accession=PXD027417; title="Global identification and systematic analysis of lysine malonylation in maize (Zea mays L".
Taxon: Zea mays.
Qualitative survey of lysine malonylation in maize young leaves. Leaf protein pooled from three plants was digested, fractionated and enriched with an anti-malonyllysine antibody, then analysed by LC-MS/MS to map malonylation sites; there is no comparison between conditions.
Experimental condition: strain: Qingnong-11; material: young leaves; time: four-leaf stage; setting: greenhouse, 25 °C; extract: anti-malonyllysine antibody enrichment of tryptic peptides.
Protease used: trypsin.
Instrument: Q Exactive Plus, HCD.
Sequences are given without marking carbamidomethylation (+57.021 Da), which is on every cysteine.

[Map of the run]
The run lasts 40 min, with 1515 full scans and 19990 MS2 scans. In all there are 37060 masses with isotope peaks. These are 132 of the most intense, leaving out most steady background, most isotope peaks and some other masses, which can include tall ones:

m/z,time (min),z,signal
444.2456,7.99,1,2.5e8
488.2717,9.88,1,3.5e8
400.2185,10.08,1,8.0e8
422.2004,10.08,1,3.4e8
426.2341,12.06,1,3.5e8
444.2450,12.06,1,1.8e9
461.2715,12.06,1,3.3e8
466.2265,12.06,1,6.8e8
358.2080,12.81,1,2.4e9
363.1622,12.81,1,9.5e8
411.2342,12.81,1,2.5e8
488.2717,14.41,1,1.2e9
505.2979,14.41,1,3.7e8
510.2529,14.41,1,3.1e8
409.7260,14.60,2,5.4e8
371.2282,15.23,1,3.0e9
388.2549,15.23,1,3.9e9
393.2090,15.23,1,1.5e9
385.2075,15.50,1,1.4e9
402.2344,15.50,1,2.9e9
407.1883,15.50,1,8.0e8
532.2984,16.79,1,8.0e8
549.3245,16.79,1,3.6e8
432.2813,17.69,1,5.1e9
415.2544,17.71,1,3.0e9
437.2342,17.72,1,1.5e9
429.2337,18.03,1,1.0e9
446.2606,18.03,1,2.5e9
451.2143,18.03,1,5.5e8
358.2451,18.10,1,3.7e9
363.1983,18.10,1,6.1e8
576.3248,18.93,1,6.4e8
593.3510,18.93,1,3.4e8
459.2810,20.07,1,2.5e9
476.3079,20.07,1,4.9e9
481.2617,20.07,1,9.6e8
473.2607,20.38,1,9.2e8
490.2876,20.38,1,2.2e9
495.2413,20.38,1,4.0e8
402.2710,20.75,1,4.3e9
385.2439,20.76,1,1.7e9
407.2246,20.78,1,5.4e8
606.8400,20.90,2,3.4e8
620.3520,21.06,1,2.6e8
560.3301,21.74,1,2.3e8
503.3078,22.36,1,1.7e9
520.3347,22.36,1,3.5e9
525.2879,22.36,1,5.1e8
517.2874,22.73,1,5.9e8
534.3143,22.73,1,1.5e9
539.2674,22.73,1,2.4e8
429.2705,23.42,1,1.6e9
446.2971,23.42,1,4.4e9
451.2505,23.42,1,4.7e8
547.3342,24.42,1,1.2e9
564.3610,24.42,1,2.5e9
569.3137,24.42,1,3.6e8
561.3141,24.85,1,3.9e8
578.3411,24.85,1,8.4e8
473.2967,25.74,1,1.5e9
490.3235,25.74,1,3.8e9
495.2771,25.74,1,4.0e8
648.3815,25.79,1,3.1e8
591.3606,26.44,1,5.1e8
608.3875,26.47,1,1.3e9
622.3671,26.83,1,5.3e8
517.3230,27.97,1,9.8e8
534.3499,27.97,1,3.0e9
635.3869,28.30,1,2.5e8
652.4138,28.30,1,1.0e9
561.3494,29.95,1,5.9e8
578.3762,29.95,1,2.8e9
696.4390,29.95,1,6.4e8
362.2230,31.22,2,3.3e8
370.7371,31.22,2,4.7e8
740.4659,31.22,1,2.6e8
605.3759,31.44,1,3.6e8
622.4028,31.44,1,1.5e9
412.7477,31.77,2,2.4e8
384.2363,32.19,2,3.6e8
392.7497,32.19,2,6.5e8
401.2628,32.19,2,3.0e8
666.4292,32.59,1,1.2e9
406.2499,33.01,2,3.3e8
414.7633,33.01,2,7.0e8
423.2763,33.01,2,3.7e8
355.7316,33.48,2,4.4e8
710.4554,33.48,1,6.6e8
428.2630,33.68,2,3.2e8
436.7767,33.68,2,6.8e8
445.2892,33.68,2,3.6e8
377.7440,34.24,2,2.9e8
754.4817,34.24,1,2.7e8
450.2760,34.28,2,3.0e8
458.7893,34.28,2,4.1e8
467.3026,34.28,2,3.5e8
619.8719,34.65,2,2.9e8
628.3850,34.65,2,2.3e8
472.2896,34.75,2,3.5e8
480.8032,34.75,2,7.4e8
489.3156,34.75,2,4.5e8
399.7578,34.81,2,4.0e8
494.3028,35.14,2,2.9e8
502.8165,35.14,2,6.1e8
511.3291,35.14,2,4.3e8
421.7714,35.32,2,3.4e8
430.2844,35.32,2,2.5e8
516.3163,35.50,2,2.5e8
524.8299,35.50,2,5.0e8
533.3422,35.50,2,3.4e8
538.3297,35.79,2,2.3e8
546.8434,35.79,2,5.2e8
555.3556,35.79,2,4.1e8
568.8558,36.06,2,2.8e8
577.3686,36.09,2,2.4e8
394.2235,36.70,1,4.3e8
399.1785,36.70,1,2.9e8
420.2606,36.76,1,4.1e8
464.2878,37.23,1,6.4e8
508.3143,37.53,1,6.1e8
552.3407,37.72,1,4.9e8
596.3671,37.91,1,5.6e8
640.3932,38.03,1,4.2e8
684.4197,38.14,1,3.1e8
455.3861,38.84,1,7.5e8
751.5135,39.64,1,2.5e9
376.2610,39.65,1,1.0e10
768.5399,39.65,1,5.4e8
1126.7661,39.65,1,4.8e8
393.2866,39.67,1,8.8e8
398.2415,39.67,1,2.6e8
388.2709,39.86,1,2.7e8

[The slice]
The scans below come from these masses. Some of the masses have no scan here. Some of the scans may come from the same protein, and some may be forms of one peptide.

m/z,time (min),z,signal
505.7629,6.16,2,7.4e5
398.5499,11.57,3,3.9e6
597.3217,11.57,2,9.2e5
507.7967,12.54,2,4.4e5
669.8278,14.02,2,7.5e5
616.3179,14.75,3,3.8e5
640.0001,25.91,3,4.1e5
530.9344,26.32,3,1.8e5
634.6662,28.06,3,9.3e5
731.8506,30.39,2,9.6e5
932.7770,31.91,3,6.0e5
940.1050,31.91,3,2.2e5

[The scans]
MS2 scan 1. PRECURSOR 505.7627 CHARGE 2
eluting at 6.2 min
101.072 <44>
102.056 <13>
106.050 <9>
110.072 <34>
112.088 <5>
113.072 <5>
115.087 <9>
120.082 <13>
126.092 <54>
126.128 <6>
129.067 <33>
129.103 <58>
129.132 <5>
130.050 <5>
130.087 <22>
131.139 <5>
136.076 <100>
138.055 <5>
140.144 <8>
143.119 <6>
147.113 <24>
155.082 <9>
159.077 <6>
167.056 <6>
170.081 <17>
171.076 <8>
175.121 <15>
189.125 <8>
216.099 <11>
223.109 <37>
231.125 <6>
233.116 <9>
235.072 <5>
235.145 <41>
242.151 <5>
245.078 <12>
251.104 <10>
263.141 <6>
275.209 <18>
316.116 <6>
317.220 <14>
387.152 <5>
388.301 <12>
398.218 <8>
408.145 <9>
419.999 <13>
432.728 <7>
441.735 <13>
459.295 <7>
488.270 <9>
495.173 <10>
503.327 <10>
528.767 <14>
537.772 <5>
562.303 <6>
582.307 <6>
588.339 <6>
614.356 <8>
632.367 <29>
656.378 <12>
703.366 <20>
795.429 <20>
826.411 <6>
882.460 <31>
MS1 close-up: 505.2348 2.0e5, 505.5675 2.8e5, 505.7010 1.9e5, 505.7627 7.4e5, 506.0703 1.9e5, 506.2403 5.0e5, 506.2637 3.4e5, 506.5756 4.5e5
Assignment: GASYEDIKK
Confidence: very strong
Source protein: Glyceraldehyde-3-phosphate dehydrogenase 1, cytosolic (GAPC1, P08735)
Fragment matches:
101.072 <44> a2
102.056 <13> E immonium
106.050 <9> unknown
110.072 <34> unknown
112.088 <5> unknown
113.072 <5> unknown
115.087 <9> unknown
120.082 <13> unknown
126.092 <54> unknown
126.128 <6> unknown
129.067 <33> b2
129.103 <58> y1-H2O
129.132 <5> unknown
130.050 <5> unknown
130.087 <22> y1-NH3
131.139 <5> unknown
136.076 <100> Y immonium
138.055 <5> unknown
140.144 <8> unknown
143.119 <6> unknown
147.113 <24> y1
155.082 <9> unknown
159.077 <6> unknown
167.056 <6> unknown
170.081 <17> unknown
171.076 <8> unknown
175.121 <15> unknown
189.125 <8> unknown
216.099 <11> b3
223.109 <37> unknown
231.125 <6> unknown
233.116 <9> unknown
235.072 <5> unknown
235.145 <41> unknown
242.151 <5> unknown
245.078 <12> unknown
251.104 <10> unknown
263.141 <6> unknown
275.209 <18> y2
316.116 <6> unknown
317.220 <14> unknown
387.152 <5> unknown
388.301 <12> unknown
398.218 <8> y6^2
408.145 <9> int YED
419.999 <13> unknown
432.728 <7> y7-H2O^2
441.735 <13> y7^2
459.295 <7> unknown
488.270 <9> unknown
495.173 <10> int SYED
503.327 <10> y4
528.767 <14> unknown
537.772 <5> unknown
562.303 <6> unknown
582.307 <6> unknown
588.339 <6> unknown
614.356 <8> y5-H2O
632.367 <29> y5
656.378 <12> unknown
703.366 <20> unknown
795.429 <20> y6
826.411 <6> unknown
882.460 <31> y7

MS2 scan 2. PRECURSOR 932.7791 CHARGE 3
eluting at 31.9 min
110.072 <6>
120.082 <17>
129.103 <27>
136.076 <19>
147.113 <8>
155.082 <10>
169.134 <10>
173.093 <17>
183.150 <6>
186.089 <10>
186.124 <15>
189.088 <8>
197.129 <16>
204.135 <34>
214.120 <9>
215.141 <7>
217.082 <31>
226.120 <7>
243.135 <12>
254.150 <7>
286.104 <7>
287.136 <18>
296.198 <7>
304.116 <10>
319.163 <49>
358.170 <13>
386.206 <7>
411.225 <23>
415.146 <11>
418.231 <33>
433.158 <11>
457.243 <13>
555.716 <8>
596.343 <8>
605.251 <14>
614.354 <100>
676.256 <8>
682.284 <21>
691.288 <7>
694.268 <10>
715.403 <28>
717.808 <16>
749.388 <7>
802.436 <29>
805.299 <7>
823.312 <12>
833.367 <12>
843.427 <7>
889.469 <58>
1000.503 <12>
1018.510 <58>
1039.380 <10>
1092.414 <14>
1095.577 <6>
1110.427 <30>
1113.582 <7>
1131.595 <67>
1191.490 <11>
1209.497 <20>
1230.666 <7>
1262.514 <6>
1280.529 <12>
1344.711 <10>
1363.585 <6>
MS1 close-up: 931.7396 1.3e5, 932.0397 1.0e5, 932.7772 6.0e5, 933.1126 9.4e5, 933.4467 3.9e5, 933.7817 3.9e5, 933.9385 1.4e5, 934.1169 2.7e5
Assignment: TDSEGGFETDAVATANVLESSTPVVDGK
Confidence: very strong
Source protein: 23 kDa subunit of oxygen evolving system of photosystem II (PSBP_1, A0A3L6FUK4)
Fragment matches:
110.072 <6> unknown
120.082 <17> F immonium
129.103 <27> y1-H2O
136.076 <19> unknown
147.113 <8> y1
155.082 <10> int AT-H2O
169.134 <10> int PV-CO
173.093 <17> int AT
183.150 <6> unknown
186.089 <10> int AN
186.124 <15> y2-H2O
189.088 <8> a2
197.129 <16> int PV
204.135 <34> y2
214.120 <9> int NV
215.141 <7> int LE-CO
217.082 <31> b2
226.120 <7> unknown
243.135 <12> int LE
254.150 <7> unknown
286.104 <7> b3-H2O
287.136 <18> int TAN
296.198 <7> int PVV
304.116 <10> b3
319.163 <49> y3
358.170 <13> int ATAN
386.206 <7> int TANV
411.225 <23> int PVVD
415.146 <11> b4-H2O
418.231 <33> y4
433.158 <11> b4
457.243 <13> unknown
555.716 <8> unknown
596.343 <8> y6-H2O
605.251 <14> unknown
614.354 <100> y6
676.256 <8> b7-H2O
682.284 <21> unknown
691.288 <7> unknown
694.268 <10> b7
715.403 <28> y7
717.808 <16> unknown
749.388 <7> unknown
802.436 <29> y8
805.299 <7> b8-H2O
823.312 <12> b8
833.367 <12> unknown
843.427 <7> unknown
889.469 <58> y9
1000.503 <12> y10-H2O
1018.510 <58> y10
1039.380 <10> b10
1092.414 <14> b11-H2O
1095.577 <6> unknown
1110.427 <30> b11
1113.582 <7> y11-H2O
1131.595 <67> y11
1191.490 <11> b12-H2O
1209.497 <20> b12
1230.666 <7> y12
1262.514 <6> b13-H2O
1280.529 <12> b13
1344.711 <10> y13
1363.585 <6> b14-H2O

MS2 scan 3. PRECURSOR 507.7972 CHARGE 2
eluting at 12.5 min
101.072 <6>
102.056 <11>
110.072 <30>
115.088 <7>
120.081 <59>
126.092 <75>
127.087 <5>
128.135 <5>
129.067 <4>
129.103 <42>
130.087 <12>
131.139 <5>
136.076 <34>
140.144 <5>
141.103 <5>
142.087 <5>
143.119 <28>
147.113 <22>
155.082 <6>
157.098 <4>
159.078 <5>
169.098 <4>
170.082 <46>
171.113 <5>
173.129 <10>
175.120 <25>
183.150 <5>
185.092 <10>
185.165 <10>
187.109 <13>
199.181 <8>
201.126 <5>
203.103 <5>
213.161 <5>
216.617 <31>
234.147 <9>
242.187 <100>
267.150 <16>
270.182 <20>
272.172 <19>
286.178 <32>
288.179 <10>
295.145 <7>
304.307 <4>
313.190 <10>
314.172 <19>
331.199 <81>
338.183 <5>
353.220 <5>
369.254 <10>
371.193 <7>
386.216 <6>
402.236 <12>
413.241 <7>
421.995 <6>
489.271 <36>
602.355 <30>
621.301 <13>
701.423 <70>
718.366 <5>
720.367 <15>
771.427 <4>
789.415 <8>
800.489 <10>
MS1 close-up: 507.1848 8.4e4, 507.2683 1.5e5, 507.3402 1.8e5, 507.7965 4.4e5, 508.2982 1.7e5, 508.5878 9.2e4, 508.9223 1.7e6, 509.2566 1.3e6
Assignment: K[+86.0004]VVISAPSK
Confidence: very strong
Source protein: Glyceraldehyde-3-phosphate dehydrogenase 1, cytosolic (GAPC1, P08735) (or a close relative)
Fragment matches:
101.072 <6> unknown
102.056 <11> unknown
110.072 <30> unknown
115.088 <7> unknown
120.081 <59> unknown
126.092 <75> unknown
127.087 <5> unknown
128.135 <5> unknown
129.067 <4> unknown
129.103 <42> y1-H2O
130.087 <12> y1-NH3
131.139 <5> unknown
136.076 <34> unknown
140.144 <5> unknown
141.103 <5> unknown
142.087 <5> unknown
143.119 <28> unknown
147.113 <22> y1
155.082 <6> unknown
157.098 <4> unknown
159.078 <5> unknown
169.098 <4> unknown
170.082 <46> unknown
171.113 <5> unknown
173.129 <10> unknown
175.120 <25> unknown
183.150 <5> unknown
185.092 <10> unknown
185.165 <10> unknown
187.109 <13> a1
199.181 <8> unknown
201.126 <5> unknown
203.103 <5> unknown
213.161 <5> unknown
216.617 <31> unknown
234.147 <9> y2
242.187 <100> unknown
267.150 <16> unknown
270.182 <20> unknown
272.172 <19> unknown
286.178 <32> a2
288.179 <10> unknown
295.145 <7> unknown
304.307 <4> unknown
313.190 <10> y3-H2O
314.172 <19> b2
331.199 <81> y3
338.183 <5> unknown
353.220 <5> unknown
369.254 <10> unknown
371.193 <7> unknown
386.216 <6> unknown
402.236 <12> y4
413.241 <7> b3
421.995 <6> unknown
489.271 <36> y5
602.355 <30> y6
621.301 <13> unknown
701.423 <70> y7
718.366 <5> unknown
720.367 <15> unknown
771.427 <4> unknown
789.415 <8> unknown
800.489 <10> y8

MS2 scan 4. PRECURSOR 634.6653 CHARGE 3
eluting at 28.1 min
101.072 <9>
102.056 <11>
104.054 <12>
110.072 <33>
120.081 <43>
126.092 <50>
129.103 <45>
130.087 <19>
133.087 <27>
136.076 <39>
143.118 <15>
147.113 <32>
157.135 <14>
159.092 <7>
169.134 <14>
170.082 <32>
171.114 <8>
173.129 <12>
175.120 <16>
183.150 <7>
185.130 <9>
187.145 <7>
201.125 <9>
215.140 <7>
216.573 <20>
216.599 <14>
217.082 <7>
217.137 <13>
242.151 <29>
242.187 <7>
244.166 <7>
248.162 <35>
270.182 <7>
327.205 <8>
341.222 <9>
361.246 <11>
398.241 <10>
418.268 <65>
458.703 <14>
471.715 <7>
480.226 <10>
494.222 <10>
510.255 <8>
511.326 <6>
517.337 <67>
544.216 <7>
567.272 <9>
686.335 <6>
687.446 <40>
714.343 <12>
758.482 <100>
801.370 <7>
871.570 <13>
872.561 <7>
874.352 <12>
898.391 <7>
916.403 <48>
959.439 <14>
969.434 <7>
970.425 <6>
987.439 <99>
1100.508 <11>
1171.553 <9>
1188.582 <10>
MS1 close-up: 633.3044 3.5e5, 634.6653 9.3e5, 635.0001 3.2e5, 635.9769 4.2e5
Assignment: LMQHGFSDAIAK[+86.0004]VGLTK
Confidence: very strong
Source protein: Triose phosphate/phosphate translocator, chloroplastic (TPT, P49133)
Fragment matches:
101.072 <9> Q immonium
102.056 <11> unknown
104.054 <12> M immonium
110.072 <33> H immonium
120.081 <43> F immonium
126.092 <50> unknown
129.103 <45> y1-H2O
130.087 <19> y1-NH3
133.087 <27> unknown
136.076 <39> unknown
143.118 <15> int GL-CO
147.113 <32> y1
157.135 <14> int AI-CO
159.092 <7> unknown
169.134 <14> unknown
170.082 <32> unknown
171.114 <8> int GL
173.129 <12> unknown
175.120 <16> unknown
183.150 <7> unknown
185.130 <9> int AI
187.145 <7> int LT-CO
201.125 <9> y4-NH3^2
215.140 <7> int LT
216.573 <20> unknown
216.599 <14> unknown
217.082 <7> unknown
217.137 <13> a2
242.151 <29> unknown
242.187 <7> unknown
244.166 <7> unknown
248.162 <35> y2
270.182 <7> int VGL
327.205 <8> unknown
341.222 <9> unknown
361.246 <11> y3
398.241 <10> unknown
418.268 <65> y4
458.703 <14> b8^2
471.715 <7> unknown
480.226 <10> unknown
494.222 <10> b9^2
510.255 <8> b4
511.326 <6> unknown
517.337 <67> y5
544.216 <7> unknown
567.272 <9> b5
686.335 <6> unknown
687.446 <40> unknown
714.343 <12> b6
758.482 <100> unknown
801.370 <7> b7
871.570 <13> unknown
872.561 <7> unknown
874.352 <12> unknown
898.391 <7> b8-H2O
916.403 <48> b8
959.439 <14> a9
969.434 <7> b9-H2O
970.425 <6> b9-NH3
987.439 <99> b9
1100.508 <11> b10
1171.553 <9> b11
1188.582 <10> unknown

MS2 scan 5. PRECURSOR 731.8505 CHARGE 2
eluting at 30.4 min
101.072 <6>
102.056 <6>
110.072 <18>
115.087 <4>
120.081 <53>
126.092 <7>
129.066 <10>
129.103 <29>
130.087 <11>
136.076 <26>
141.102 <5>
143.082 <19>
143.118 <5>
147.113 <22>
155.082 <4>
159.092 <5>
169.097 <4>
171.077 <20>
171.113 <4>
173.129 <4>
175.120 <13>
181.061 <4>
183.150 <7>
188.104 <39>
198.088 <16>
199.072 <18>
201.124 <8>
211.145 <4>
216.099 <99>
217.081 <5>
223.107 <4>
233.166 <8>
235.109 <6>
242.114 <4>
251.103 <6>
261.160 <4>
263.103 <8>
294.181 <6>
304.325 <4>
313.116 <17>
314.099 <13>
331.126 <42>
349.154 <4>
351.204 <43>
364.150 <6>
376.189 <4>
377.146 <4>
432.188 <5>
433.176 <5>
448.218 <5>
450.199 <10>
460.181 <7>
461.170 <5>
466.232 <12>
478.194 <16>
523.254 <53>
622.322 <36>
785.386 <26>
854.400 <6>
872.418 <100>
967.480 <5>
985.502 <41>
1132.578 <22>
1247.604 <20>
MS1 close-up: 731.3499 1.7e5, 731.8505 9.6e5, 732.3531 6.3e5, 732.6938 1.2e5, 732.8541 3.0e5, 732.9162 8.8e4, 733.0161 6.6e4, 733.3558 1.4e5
Assignment: NTDFISYVGDGFK
Confidence: very strong
Source protein: 23 kDa subunit of oxygen evolving system of photosystem II (PSBP_1, A0A3L6FUK4)
Fragment matches:
101.072 <6> unknown
102.056 <6> unknown
110.072 <18> unknown
115.087 <4> unknown
120.081 <53> F immonium
126.092 <7> unknown
129.066 <10> unknown
129.103 <29> y1-H2O
130.087 <11> y1-NH3
136.076 <26> Y immonium
141.102 <5> unknown
143.082 <19> unknown
143.118 <5> unknown
147.113 <22> y1
155.082 <4> unknown
159.092 <5> unknown
169.097 <4> unknown
171.077 <20> unknown
171.113 <4> unknown
173.129 <4> int IS-CO
175.120 <13> unknown
181.061 <4> unknown
183.150 <7> unknown
188.104 <39> a2
198.088 <16> b2-H2O
199.072 <18> b2-NH3
201.124 <8> int IS
211.145 <4> unknown
216.099 <99> b2
217.081 <5> int TD
223.107 <4> int SY-CO
233.166 <8> int FI-CO
235.109 <6> int DF-CO
242.114 <4> unknown
251.103 <6> int SY
261.160 <4> int FI
263.103 <8> int DF
294.181 <6> y2
304.325 <4> unknown
313.116 <17> b3-H2O
314.099 <13> b3-NH3
331.126 <42> b3
349.154 <4> unknown
351.204 <43> y3
364.150 <6> int TDF
376.189 <4> int DFI
377.146 <4> int GDGF
432.188 <5> unknown
433.176 <5> unknown
448.218 <5> y4-H2O
450.199 <10> a4
460.181 <7> b4-H2O
461.170 <5> b4-NH3
466.232 <12> y4
478.194 <16> b4
523.254 <53> y5
622.322 <36> y6
785.386 <26> y7
854.400 <6> y8-H2O
872.418 <100> y8
967.480 <5> unknown
985.502 <41> y9
1132.578 <22> y10
1247.604 <20> y11

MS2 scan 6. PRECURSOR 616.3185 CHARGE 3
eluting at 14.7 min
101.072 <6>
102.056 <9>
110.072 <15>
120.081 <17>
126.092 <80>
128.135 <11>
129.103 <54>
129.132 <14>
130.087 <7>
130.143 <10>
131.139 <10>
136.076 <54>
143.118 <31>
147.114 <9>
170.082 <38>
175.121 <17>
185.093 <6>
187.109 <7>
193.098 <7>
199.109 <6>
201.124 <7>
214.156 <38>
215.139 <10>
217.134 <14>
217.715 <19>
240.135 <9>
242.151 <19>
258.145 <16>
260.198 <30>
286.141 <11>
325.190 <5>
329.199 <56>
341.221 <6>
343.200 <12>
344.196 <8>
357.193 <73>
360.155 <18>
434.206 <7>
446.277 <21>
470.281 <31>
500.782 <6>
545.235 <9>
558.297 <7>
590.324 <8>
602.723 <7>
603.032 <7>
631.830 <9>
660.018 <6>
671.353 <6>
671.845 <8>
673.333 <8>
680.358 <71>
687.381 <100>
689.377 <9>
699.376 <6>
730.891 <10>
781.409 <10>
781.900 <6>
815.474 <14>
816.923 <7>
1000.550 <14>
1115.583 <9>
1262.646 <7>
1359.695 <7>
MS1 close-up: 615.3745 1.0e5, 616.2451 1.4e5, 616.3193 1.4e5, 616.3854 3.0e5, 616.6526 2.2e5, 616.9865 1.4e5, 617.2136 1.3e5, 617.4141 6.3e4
Assignment: K[+86.0004]ATTPFDGQKPGTSGLR
Confidence: very strong
Source protein: Phosphoglucomutase, cytoplasmic 1 (P93804)
Fragment matches:
101.072 <6> Q immonium
102.056 <9> unknown
110.072 <15> unknown
120.081 <17> F immonium
126.092 <80> unknown
128.135 <11> unknown
129.103 <54> unknown
129.132 <14> unknown
130.087 <7> unknown
130.143 <10> unknown
131.139 <10> unknown
136.076 <54> unknown
143.118 <31> unknown
147.114 <9> unknown
170.082 <38> unknown
175.121 <17> y1
185.093 <6> b3-H2O^2
187.109 <7> a1
193.098 <7> unknown
199.109 <6> unknown
201.124 <7> unknown
214.156 <38> unknown
215.139 <10> unknown
217.134 <14> unknown
217.715 <19> unknown
240.135 <9> unknown
242.151 <19> unknown
258.145 <16> a2
260.198 <30> unknown
286.141 <11> b2
325.190 <5> unknown
329.199 <56> unknown
341.221 <6> unknown
343.200 <12> unknown
344.196 <8> y7^2
357.193 <73> unknown
360.155 <18> int PFD
434.206 <7> unknown
446.277 <21> unknown
470.281 <31> unknown
500.782 <6> y10^2
545.235 <9> int PFDGQ
558.297 <7> y11^2
590.324 <8> y6
602.723 <7> unknown
603.032 <7> unknown
631.830 <9> y12^2
660.018 <6> unknown
671.353 <6> y13-H2O^2
671.845 <8> y13-NH3^2
673.333 <8> int PFDGQK
680.358 <71> y13^2
687.381 <100> y7
689.377 <9> unknown
699.376 <6> unknown
730.891 <10> y14^2
781.409 <10> y15^2
781.900 <6> y15^2 isotope
815.474 <14> y8
816.923 <7> y16^2
1000.550 <14> y10
1115.583 <9> y11
1262.646 <7> y12
1359.695 <7> y13

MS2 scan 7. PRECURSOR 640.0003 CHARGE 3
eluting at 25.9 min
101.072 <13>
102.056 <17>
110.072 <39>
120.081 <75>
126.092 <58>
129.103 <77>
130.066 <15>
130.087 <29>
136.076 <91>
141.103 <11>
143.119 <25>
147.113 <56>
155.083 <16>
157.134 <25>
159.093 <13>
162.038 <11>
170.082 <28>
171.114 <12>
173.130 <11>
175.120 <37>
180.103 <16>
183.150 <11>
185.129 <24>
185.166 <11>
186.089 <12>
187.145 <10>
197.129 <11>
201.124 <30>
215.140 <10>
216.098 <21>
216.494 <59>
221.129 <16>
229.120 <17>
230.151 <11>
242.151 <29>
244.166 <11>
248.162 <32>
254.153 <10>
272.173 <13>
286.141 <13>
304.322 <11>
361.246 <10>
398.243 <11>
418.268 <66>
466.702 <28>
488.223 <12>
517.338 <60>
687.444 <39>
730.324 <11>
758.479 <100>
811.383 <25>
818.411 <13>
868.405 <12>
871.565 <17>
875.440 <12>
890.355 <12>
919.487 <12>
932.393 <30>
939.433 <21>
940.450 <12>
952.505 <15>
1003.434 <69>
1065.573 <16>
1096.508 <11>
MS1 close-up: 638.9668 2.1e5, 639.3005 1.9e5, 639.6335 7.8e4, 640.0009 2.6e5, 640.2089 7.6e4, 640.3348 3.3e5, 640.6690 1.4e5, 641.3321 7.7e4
Compared with scan 4, the neutral mass is about 16.01 Da heavier. The peaks in common include scan 4's y1, y2, y3, y4 and y5. Moved by the same mass, divided by the ion's charge: that scan's b8 to 932.39, b8^2 to 466.70, b9 to 1003.43.
Assignment: LM[+15.9949]QHGFSDAIAK[+86.0004]VGLTK
Confidence: very strong
Source protein: Triose phosphate/phosphate translocator, chloroplastic (TPT, P49133)
Fragment matches:
101.072 <13> Q immonium
102.056 <17> unknown
110.072 <39> H immonium
120.081 <75> F immonium
126.092 <58> unknown
129.103 <77> y1-H2O
130.066 <15> unknown
130.087 <29> y1-NH3
136.076 <91> unknown
141.103 <11> unknown
143.119 <25> unknown
147.113 <56> y1
155.083 <16> unknown
157.134 <25> unknown
159.093 <13> unknown
162.038 <11> unknown
170.082 <28> unknown
171.114 <12> unknown
173.130 <11> unknown
175.120 <37> unknown
180.103 <16> unknown
183.150 <11> unknown
185.129 <24> unknown
185.166 <11> unknown
186.089 <12> unknown
187.145 <10> unknown
197.129 <11> b2-CH4SO
201.124 <30> y4-NH3^2
215.140 <10> unknown
216.098 <21> unknown
216.494 <59> unknown
221.129 <16> unknown
229.120 <17> unknown
230.151 <11> y2-H2O
242.151 <29> unknown
244.166 <11> unknown
248.162 <32> y2
254.153 <10> unknown
272.173 <13> unknown
286.141 <13> unknown
304.322 <11> unknown
361.246 <10> y3
398.243 <11> unknown
418.268 <66> y4
466.702 <28> b8^2
488.223 <12> unknown
517.338 <60> y5
687.444 <39> unknown
730.324 <11> unknown
758.479 <100> unknown
811.383 <25> unknown
818.411 <13> unknown
868.405 <12> b8-CH4SO
871.565 <17> unknown
875.440 <12> unknown
890.355 <12> unknown
919.487 <12> unknown
932.393 <30> b8
939.433 <21> b9-CH4SO
940.450 <12> b9-CH4SO isotope
952.505 <15> unknown
1003.434 <69> b9
1065.573 <16> unknown
1096.508 <11> unknown

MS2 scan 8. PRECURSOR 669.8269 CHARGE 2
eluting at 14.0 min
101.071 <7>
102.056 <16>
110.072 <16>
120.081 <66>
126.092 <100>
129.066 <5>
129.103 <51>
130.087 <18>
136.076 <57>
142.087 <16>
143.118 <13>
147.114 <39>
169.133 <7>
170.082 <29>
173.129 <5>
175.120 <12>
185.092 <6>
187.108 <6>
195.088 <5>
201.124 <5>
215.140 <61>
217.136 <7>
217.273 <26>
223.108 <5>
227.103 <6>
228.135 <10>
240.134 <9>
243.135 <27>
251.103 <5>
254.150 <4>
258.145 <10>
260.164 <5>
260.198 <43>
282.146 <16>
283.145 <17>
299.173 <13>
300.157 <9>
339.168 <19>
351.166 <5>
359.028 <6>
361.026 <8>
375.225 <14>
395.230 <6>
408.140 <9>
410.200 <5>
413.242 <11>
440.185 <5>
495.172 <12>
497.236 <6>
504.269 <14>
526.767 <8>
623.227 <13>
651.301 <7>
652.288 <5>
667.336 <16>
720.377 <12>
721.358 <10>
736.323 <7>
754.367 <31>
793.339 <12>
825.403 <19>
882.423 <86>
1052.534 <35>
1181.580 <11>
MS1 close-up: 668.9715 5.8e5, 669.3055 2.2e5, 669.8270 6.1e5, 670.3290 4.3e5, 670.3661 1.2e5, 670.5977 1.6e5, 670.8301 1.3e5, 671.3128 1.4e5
Assignment: IEK[+86.0004]GASYEDIK
Confidence: very strong
Source protein: Glyceraldehyde-3-phosphate dehydrogenase 1, cytosolic (GAPC1, P08735)
Fragment matches:
101.071 <7> unknown
102.056 <16> E immonium
110.072 <16> unknown
120.081 <66> unknown
126.092 <100> unknown
129.066 <5> unknown
129.103 <51> y1-H2O
130.087 <18> y1-NH3
136.076 <57> Y immonium
142.087 <16> unknown
143.118 <13> unknown
147.114 <39> y1
169.133 <7> unknown
170.082 <29> unknown
173.129 <5> unknown
175.120 <12> unknown
185.092 <6> unknown
187.108 <6> unknown
195.088 <5> unknown
201.124 <5> unknown
215.140 <61> a2
217.136 <7> unknown
217.273 <26> unknown
223.108 <5> unknown
227.103 <6> unknown
228.135 <10> unknown
240.134 <9> unknown
243.135 <27> b2
251.103 <5> unknown
254.150 <4> unknown
258.145 <10> unknown
260.164 <5> unknown
260.198 <43> y2
282.146 <16> unknown
283.145 <17> unknown
299.173 <13> unknown
300.157 <9> unknown
339.168 <19> unknown
351.166 <5> unknown
359.028 <6> unknown
361.026 <8> unknown
375.225 <14> y3
395.230 <6> unknown
408.140 <9> int YED
410.200 <5> unknown
413.242 <11> unknown
440.185 <5> unknown
495.172 <12> int SYED
497.236 <6> unknown
504.269 <14> y4
526.767 <8> unknown
623.227 <13> unknown
651.301 <7> unknown
652.288 <5> unknown
667.336 <16> y5
720.377 <12> unknown
721.358 <10> unknown
736.323 <7> unknown
754.367 <31> y6
793.339 <12> unknown
825.403 <19> y7
882.423 <86> y8
1052.534 <35> unknown
1181.580 <11> unknown

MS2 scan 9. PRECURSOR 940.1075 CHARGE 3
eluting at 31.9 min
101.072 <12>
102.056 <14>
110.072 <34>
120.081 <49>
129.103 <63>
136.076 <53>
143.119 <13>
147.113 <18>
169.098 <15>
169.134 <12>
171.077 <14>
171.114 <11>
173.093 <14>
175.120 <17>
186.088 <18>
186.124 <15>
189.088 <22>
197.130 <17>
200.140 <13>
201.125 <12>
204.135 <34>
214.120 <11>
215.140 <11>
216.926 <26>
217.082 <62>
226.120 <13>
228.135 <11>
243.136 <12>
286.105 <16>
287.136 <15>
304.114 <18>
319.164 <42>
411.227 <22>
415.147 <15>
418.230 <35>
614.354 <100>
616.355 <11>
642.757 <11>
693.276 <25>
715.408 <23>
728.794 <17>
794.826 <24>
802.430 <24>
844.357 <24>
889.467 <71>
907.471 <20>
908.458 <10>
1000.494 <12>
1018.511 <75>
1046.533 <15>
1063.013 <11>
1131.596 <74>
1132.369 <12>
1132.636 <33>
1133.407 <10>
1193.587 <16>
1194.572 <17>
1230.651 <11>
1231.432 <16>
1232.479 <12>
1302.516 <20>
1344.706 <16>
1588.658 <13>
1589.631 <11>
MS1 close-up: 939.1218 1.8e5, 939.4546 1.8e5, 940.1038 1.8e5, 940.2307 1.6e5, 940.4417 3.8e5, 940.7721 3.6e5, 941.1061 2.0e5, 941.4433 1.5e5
Relative to scan 2, this peptide measures about 21.99 Da heavier. Recurring here: that scan's y6, y7, y8, y9, y10, y11, y12 and y13. Shifted by that mass: that scan's b13 to 1302.52.
Assignment: TDSEGGFETDAVATANVLESSTPVVDGK + a sodium ion in place of a proton (+21.982 Da) (site open)
Confidence: strong
Source protein: 23 kDa subunit of oxygen evolving system of photosystem II (PSBP_1, A0A3L6FUK4)
Fragment matches:
101.072 <12> unknown
102.056 <14> E immonium
110.072 <34> unknown
120.081 <49> F immonium
129.103 <63> y1-H2O
136.076 <53> unknown
143.119 <13> int AV-CO
147.113 <18> y1
169.098 <15> unknown
169.134 <12> int PV-CO
171.077 <14> unknown
171.114 <11> int AV
173.093 <14> int AT
175.120 <17> unknown
186.088 <18> int AN
186.124 <15> y2-H2O
189.088 <22> a2
197.130 <17> int PV
200.140 <13> unknown
201.125 <12> unknown
204.135 <34> y2
214.120 <11> int NV
215.140 <11> int LE-CO
216.926 <26> unknown
217.082 <62> b2
226.120 <13> unknown
228.135 <11> unknown
243.136 <12> int LE
286.105 <16> b3-H2O
287.136 <15> int TAN
304.114 <18> b3
319.164 <42> y3
411.227 <22> int PVVD
415.147 <15> b4-H2O
418.230 <35> y4
614.354 <100> y6
616.355 <11> unknown
642.757 <11> unknown
693.276 <25> unknown
715.408 <23> y7
728.794 <17> unknown
794.826 <24> unknown
802.430 <24> y8
844.357 <24> unknown
889.467 <71> y9
907.471 <20> unknown
908.458 <10> unknown
1000.494 <12> y10-H2O
1018.511 <75> y10
1046.533 <15> unknown
1063.013 <11> y21^2
1131.596 <74> y11
1132.369 <12> unknown
1132.636 <33> unknown
1133.407 <10> unknown
1193.587 <16> y24^2
1194.572 <17> unknown
1230.651 <11> y12
1231.432 <16> unknown
1232.479 <12> unknown
1302.516 <20> b13
1344.706 <16> y13
1588.658 <13> b16
1589.631 <11> unknown

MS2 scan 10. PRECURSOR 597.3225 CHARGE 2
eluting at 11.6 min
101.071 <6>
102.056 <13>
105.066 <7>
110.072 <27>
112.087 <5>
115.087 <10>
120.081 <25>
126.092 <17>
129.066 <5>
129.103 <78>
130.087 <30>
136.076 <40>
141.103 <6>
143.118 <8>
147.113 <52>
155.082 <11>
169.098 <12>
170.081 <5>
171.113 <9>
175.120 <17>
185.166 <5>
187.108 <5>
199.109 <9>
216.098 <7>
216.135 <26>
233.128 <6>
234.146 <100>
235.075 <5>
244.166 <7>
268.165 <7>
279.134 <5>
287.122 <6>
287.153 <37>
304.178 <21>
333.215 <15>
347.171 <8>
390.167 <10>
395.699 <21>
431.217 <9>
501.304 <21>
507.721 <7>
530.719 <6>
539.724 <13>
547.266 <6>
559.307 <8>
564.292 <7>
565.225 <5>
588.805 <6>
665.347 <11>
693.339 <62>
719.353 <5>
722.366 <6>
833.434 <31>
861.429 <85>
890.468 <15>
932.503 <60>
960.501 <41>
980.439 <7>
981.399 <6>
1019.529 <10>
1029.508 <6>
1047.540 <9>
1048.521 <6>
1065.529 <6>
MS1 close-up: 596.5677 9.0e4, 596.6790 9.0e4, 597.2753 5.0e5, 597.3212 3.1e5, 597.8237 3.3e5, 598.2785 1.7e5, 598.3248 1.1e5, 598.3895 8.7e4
Assignment: FRPYEPAVSK
Confidence: very strong
Source protein: Rubredoxin-like domain-containing protein (Zm00014a_029411, A0A3L6G3B5)
Fragment matches:
101.071 <6> unknown
102.056 <13> E immonium
105.066 <7> unknown
110.072 <27> unknown
112.087 <5> R-NH3 immonium
115.087 <10> unknown
120.081 <25> F immonium
126.092 <17> unknown
129.066 <5> unknown
129.103 <78> y1-H2O
130.087 <30> y1-NH3
136.076 <40> Y immonium
141.103 <6> int PA-CO
143.118 <8> int AV-CO
147.113 <52> y1
155.082 <11> unknown
169.098 <12> int PA
170.081 <5> unknown
171.113 <9> int AV
175.120 <17> unknown
185.166 <5> unknown
187.108 <5> int VS
199.109 <9> unknown
216.098 <7> unknown
216.135 <26> y2-H2O
233.128 <6> unknown
234.146 <100> y2
235.075 <5> unknown
244.166 <7> unknown
268.165 <7> int PAV
279.134 <5> unknown
287.122 <6> unknown
287.153 <37> b2-NH3
304.178 <21> b2
333.215 <15> y3
347.171 <8> b5^2
390.167 <10> int PYE
395.699 <21> b6^2
431.217 <9> b7^2
501.304 <21> y5
507.721 <7> unknown
530.719 <6> unknown
539.724 <13> unknown
547.266 <6> b4-NH3
559.307 <8> unknown
564.292 <7> b4
565.225 <5> unknown
588.805 <6> prec-NH3^2
665.347 <11> a5
693.339 <62> b5
719.353 <5> unknown
722.366 <6> unknown
833.434 <31> a7
861.429 <85> b7
890.468 <15> y8
932.503 <60> a8
960.501 <41> b8
980.439 <7> unknown
981.399 <6> unknown
1019.529 <10> a9
1029.508 <6> unknown
1047.540 <9> b9
1048.521 <6> unknown
1065.529 <6> unknown

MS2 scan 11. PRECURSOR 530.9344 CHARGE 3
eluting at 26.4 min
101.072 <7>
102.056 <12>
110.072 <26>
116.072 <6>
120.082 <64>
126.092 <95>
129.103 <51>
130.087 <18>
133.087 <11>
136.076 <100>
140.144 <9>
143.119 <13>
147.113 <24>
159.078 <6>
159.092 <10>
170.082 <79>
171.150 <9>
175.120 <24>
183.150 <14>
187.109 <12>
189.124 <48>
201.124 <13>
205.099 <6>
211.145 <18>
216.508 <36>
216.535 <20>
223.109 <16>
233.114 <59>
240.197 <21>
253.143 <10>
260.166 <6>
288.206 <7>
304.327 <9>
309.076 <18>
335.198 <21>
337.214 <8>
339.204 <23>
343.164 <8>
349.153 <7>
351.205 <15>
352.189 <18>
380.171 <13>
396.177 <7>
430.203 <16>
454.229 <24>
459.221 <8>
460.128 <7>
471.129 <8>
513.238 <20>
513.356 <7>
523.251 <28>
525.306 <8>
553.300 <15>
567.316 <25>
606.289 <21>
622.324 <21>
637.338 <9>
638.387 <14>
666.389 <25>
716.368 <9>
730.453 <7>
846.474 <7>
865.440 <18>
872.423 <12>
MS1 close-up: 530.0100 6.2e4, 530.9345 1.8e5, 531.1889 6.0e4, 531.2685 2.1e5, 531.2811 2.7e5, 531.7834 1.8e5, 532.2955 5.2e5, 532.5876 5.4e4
Against scan 5, the neutral mass is about 128.09 Da heavier. Shared peaks include scan 5's y1, y3, y5, y6 and y8. Moved by the same mass: that scan's b3 to 459.22 (b4 here), b4 to 606.29 (b5 here).
Assignment: KNTDFISYVGDGFK
Confidence: strong
Source protein: 23 kDa subunit of oxygen evolving system of photosystem II (PSBP_1, A0A3L6FUK4)
Fragment matches:
101.072 <7> unknown
102.056 <12> unknown
110.072 <26> unknown
116.072 <6> unknown
120.082 <64> F immonium
126.092 <95> unknown
129.103 <51> y1-H2O
130.087 <18> y1-NH3
133.087 <11> unknown
136.076 <100> Y immonium
140.144 <9> unknown
143.119 <13> unknown
147.113 <24> y1
159.078 <6> unknown
159.092 <10> unknown
170.082 <79> unknown
171.150 <9> unknown
175.120 <24> unknown
183.150 <14> unknown
187.109 <12> unknown
189.124 <48> unknown
201.124 <13> unknown
205.099 <6> unknown
211.145 <18> unknown
216.508 <36> unknown
216.535 <20> unknown
223.109 <16> unknown
233.114 <59> unknown
240.197 <21> unknown
253.143 <10> unknown
260.166 <6> unknown
288.206 <7> unknown
304.327 <9> unknown
309.076 <18> unknown
335.198 <21> unknown
337.214 <8> unknown
339.204 <23> unknown
343.164 <8> unknown
349.153 <7> unknown
351.205 <15> y3
352.189 <18> unknown
380.171 <13> unknown
396.177 <7> unknown
430.203 <16> unknown
454.229 <24> unknown
459.221 <8> b4
460.128 <7> unknown
471.129 <8> unknown
513.238 <20> unknown
513.356 <7> unknown
523.251 <28> y5
525.306 <8> unknown
553.300 <15> unknown
567.316 <25> unknown
606.289 <21> b5
622.324 <21> y6
637.338 <9> unknown
638.387 <14> unknown
666.389 <25> unknown
716.368 <9> unknown
730.453 <7> unknown
846.474 <7> unknown
865.440 <18> unknown
872.423 <12> y8

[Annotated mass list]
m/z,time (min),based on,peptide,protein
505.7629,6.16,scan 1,GASYEDIKK,GAPC1
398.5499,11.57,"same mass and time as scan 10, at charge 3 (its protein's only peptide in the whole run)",FRPYEPAVSK,Rubredoxin-like domain-containing protein (A0A3L6G3B5) (rests on one peptide)
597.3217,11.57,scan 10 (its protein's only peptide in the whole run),FRPYEPAVSK,Rubredoxin-like domain-containing protein (A0A3L6G3B5) (rests on one peptide)
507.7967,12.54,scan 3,K[+86.0004]VVISAPSK,GAPC1 (or a close relative)
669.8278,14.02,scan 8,IEK[+86.0004]GASYEDIK,GAPC1
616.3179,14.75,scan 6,K[+86.0004]ATTPFDGQKPGTSGLR,"Phosphoglucomutase, cytoplasmic 1 (P93804)"
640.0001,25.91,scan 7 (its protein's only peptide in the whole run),LM[+15.9949]QHGFSDAIAK[+86.0004]VGLTK,TPT (rests on one peptide)
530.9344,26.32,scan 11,KNTDFISYVGDGFK,23 kDa subunit of oxygen evolving system of photosystem II (A0A3L6FUK4)
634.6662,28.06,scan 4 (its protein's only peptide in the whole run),LMQHGFSDAIAK[+86.0004]VGLTK,TPT (rests on one peptide)
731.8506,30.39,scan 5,NTDFISYVGDGFK,23 kDa subunit of oxygen evolving system of photosystem II (A0A3L6FUK4)
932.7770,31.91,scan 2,TDSEGGFETDAVATANVLESSTPVVDGK,23 kDa subunit of oxygen evolving system of photosystem II (A0A3L6FUK4)
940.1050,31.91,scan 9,TDSEGGFETDAVATANVLESSTPVVDGK with a sodium ion in place of a proton (+21.982 Da); the site is not settled,23 kDa subunit of oxygen evolving system of photosystem II (A0A3L6FUK4)

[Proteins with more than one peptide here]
- Scans 1, 3 and 8: 3 peptides of Glyceraldehyde-3-phosphate dehydrogenase 1, cytosolic (GAPC1, P08735). These scans cover residues 120-128 and 251-262 of its 337 residues. 1 of the peptides could also come from a close relative.
- Scans 2, 5, 9 and 11: 3 peptides of 23 kDa subunit of oxygen evolving system of photosystem II (PSBP_1, A0A3L6FUK4). These scans cover residues 86-99 and 169-196 of its 258 residues.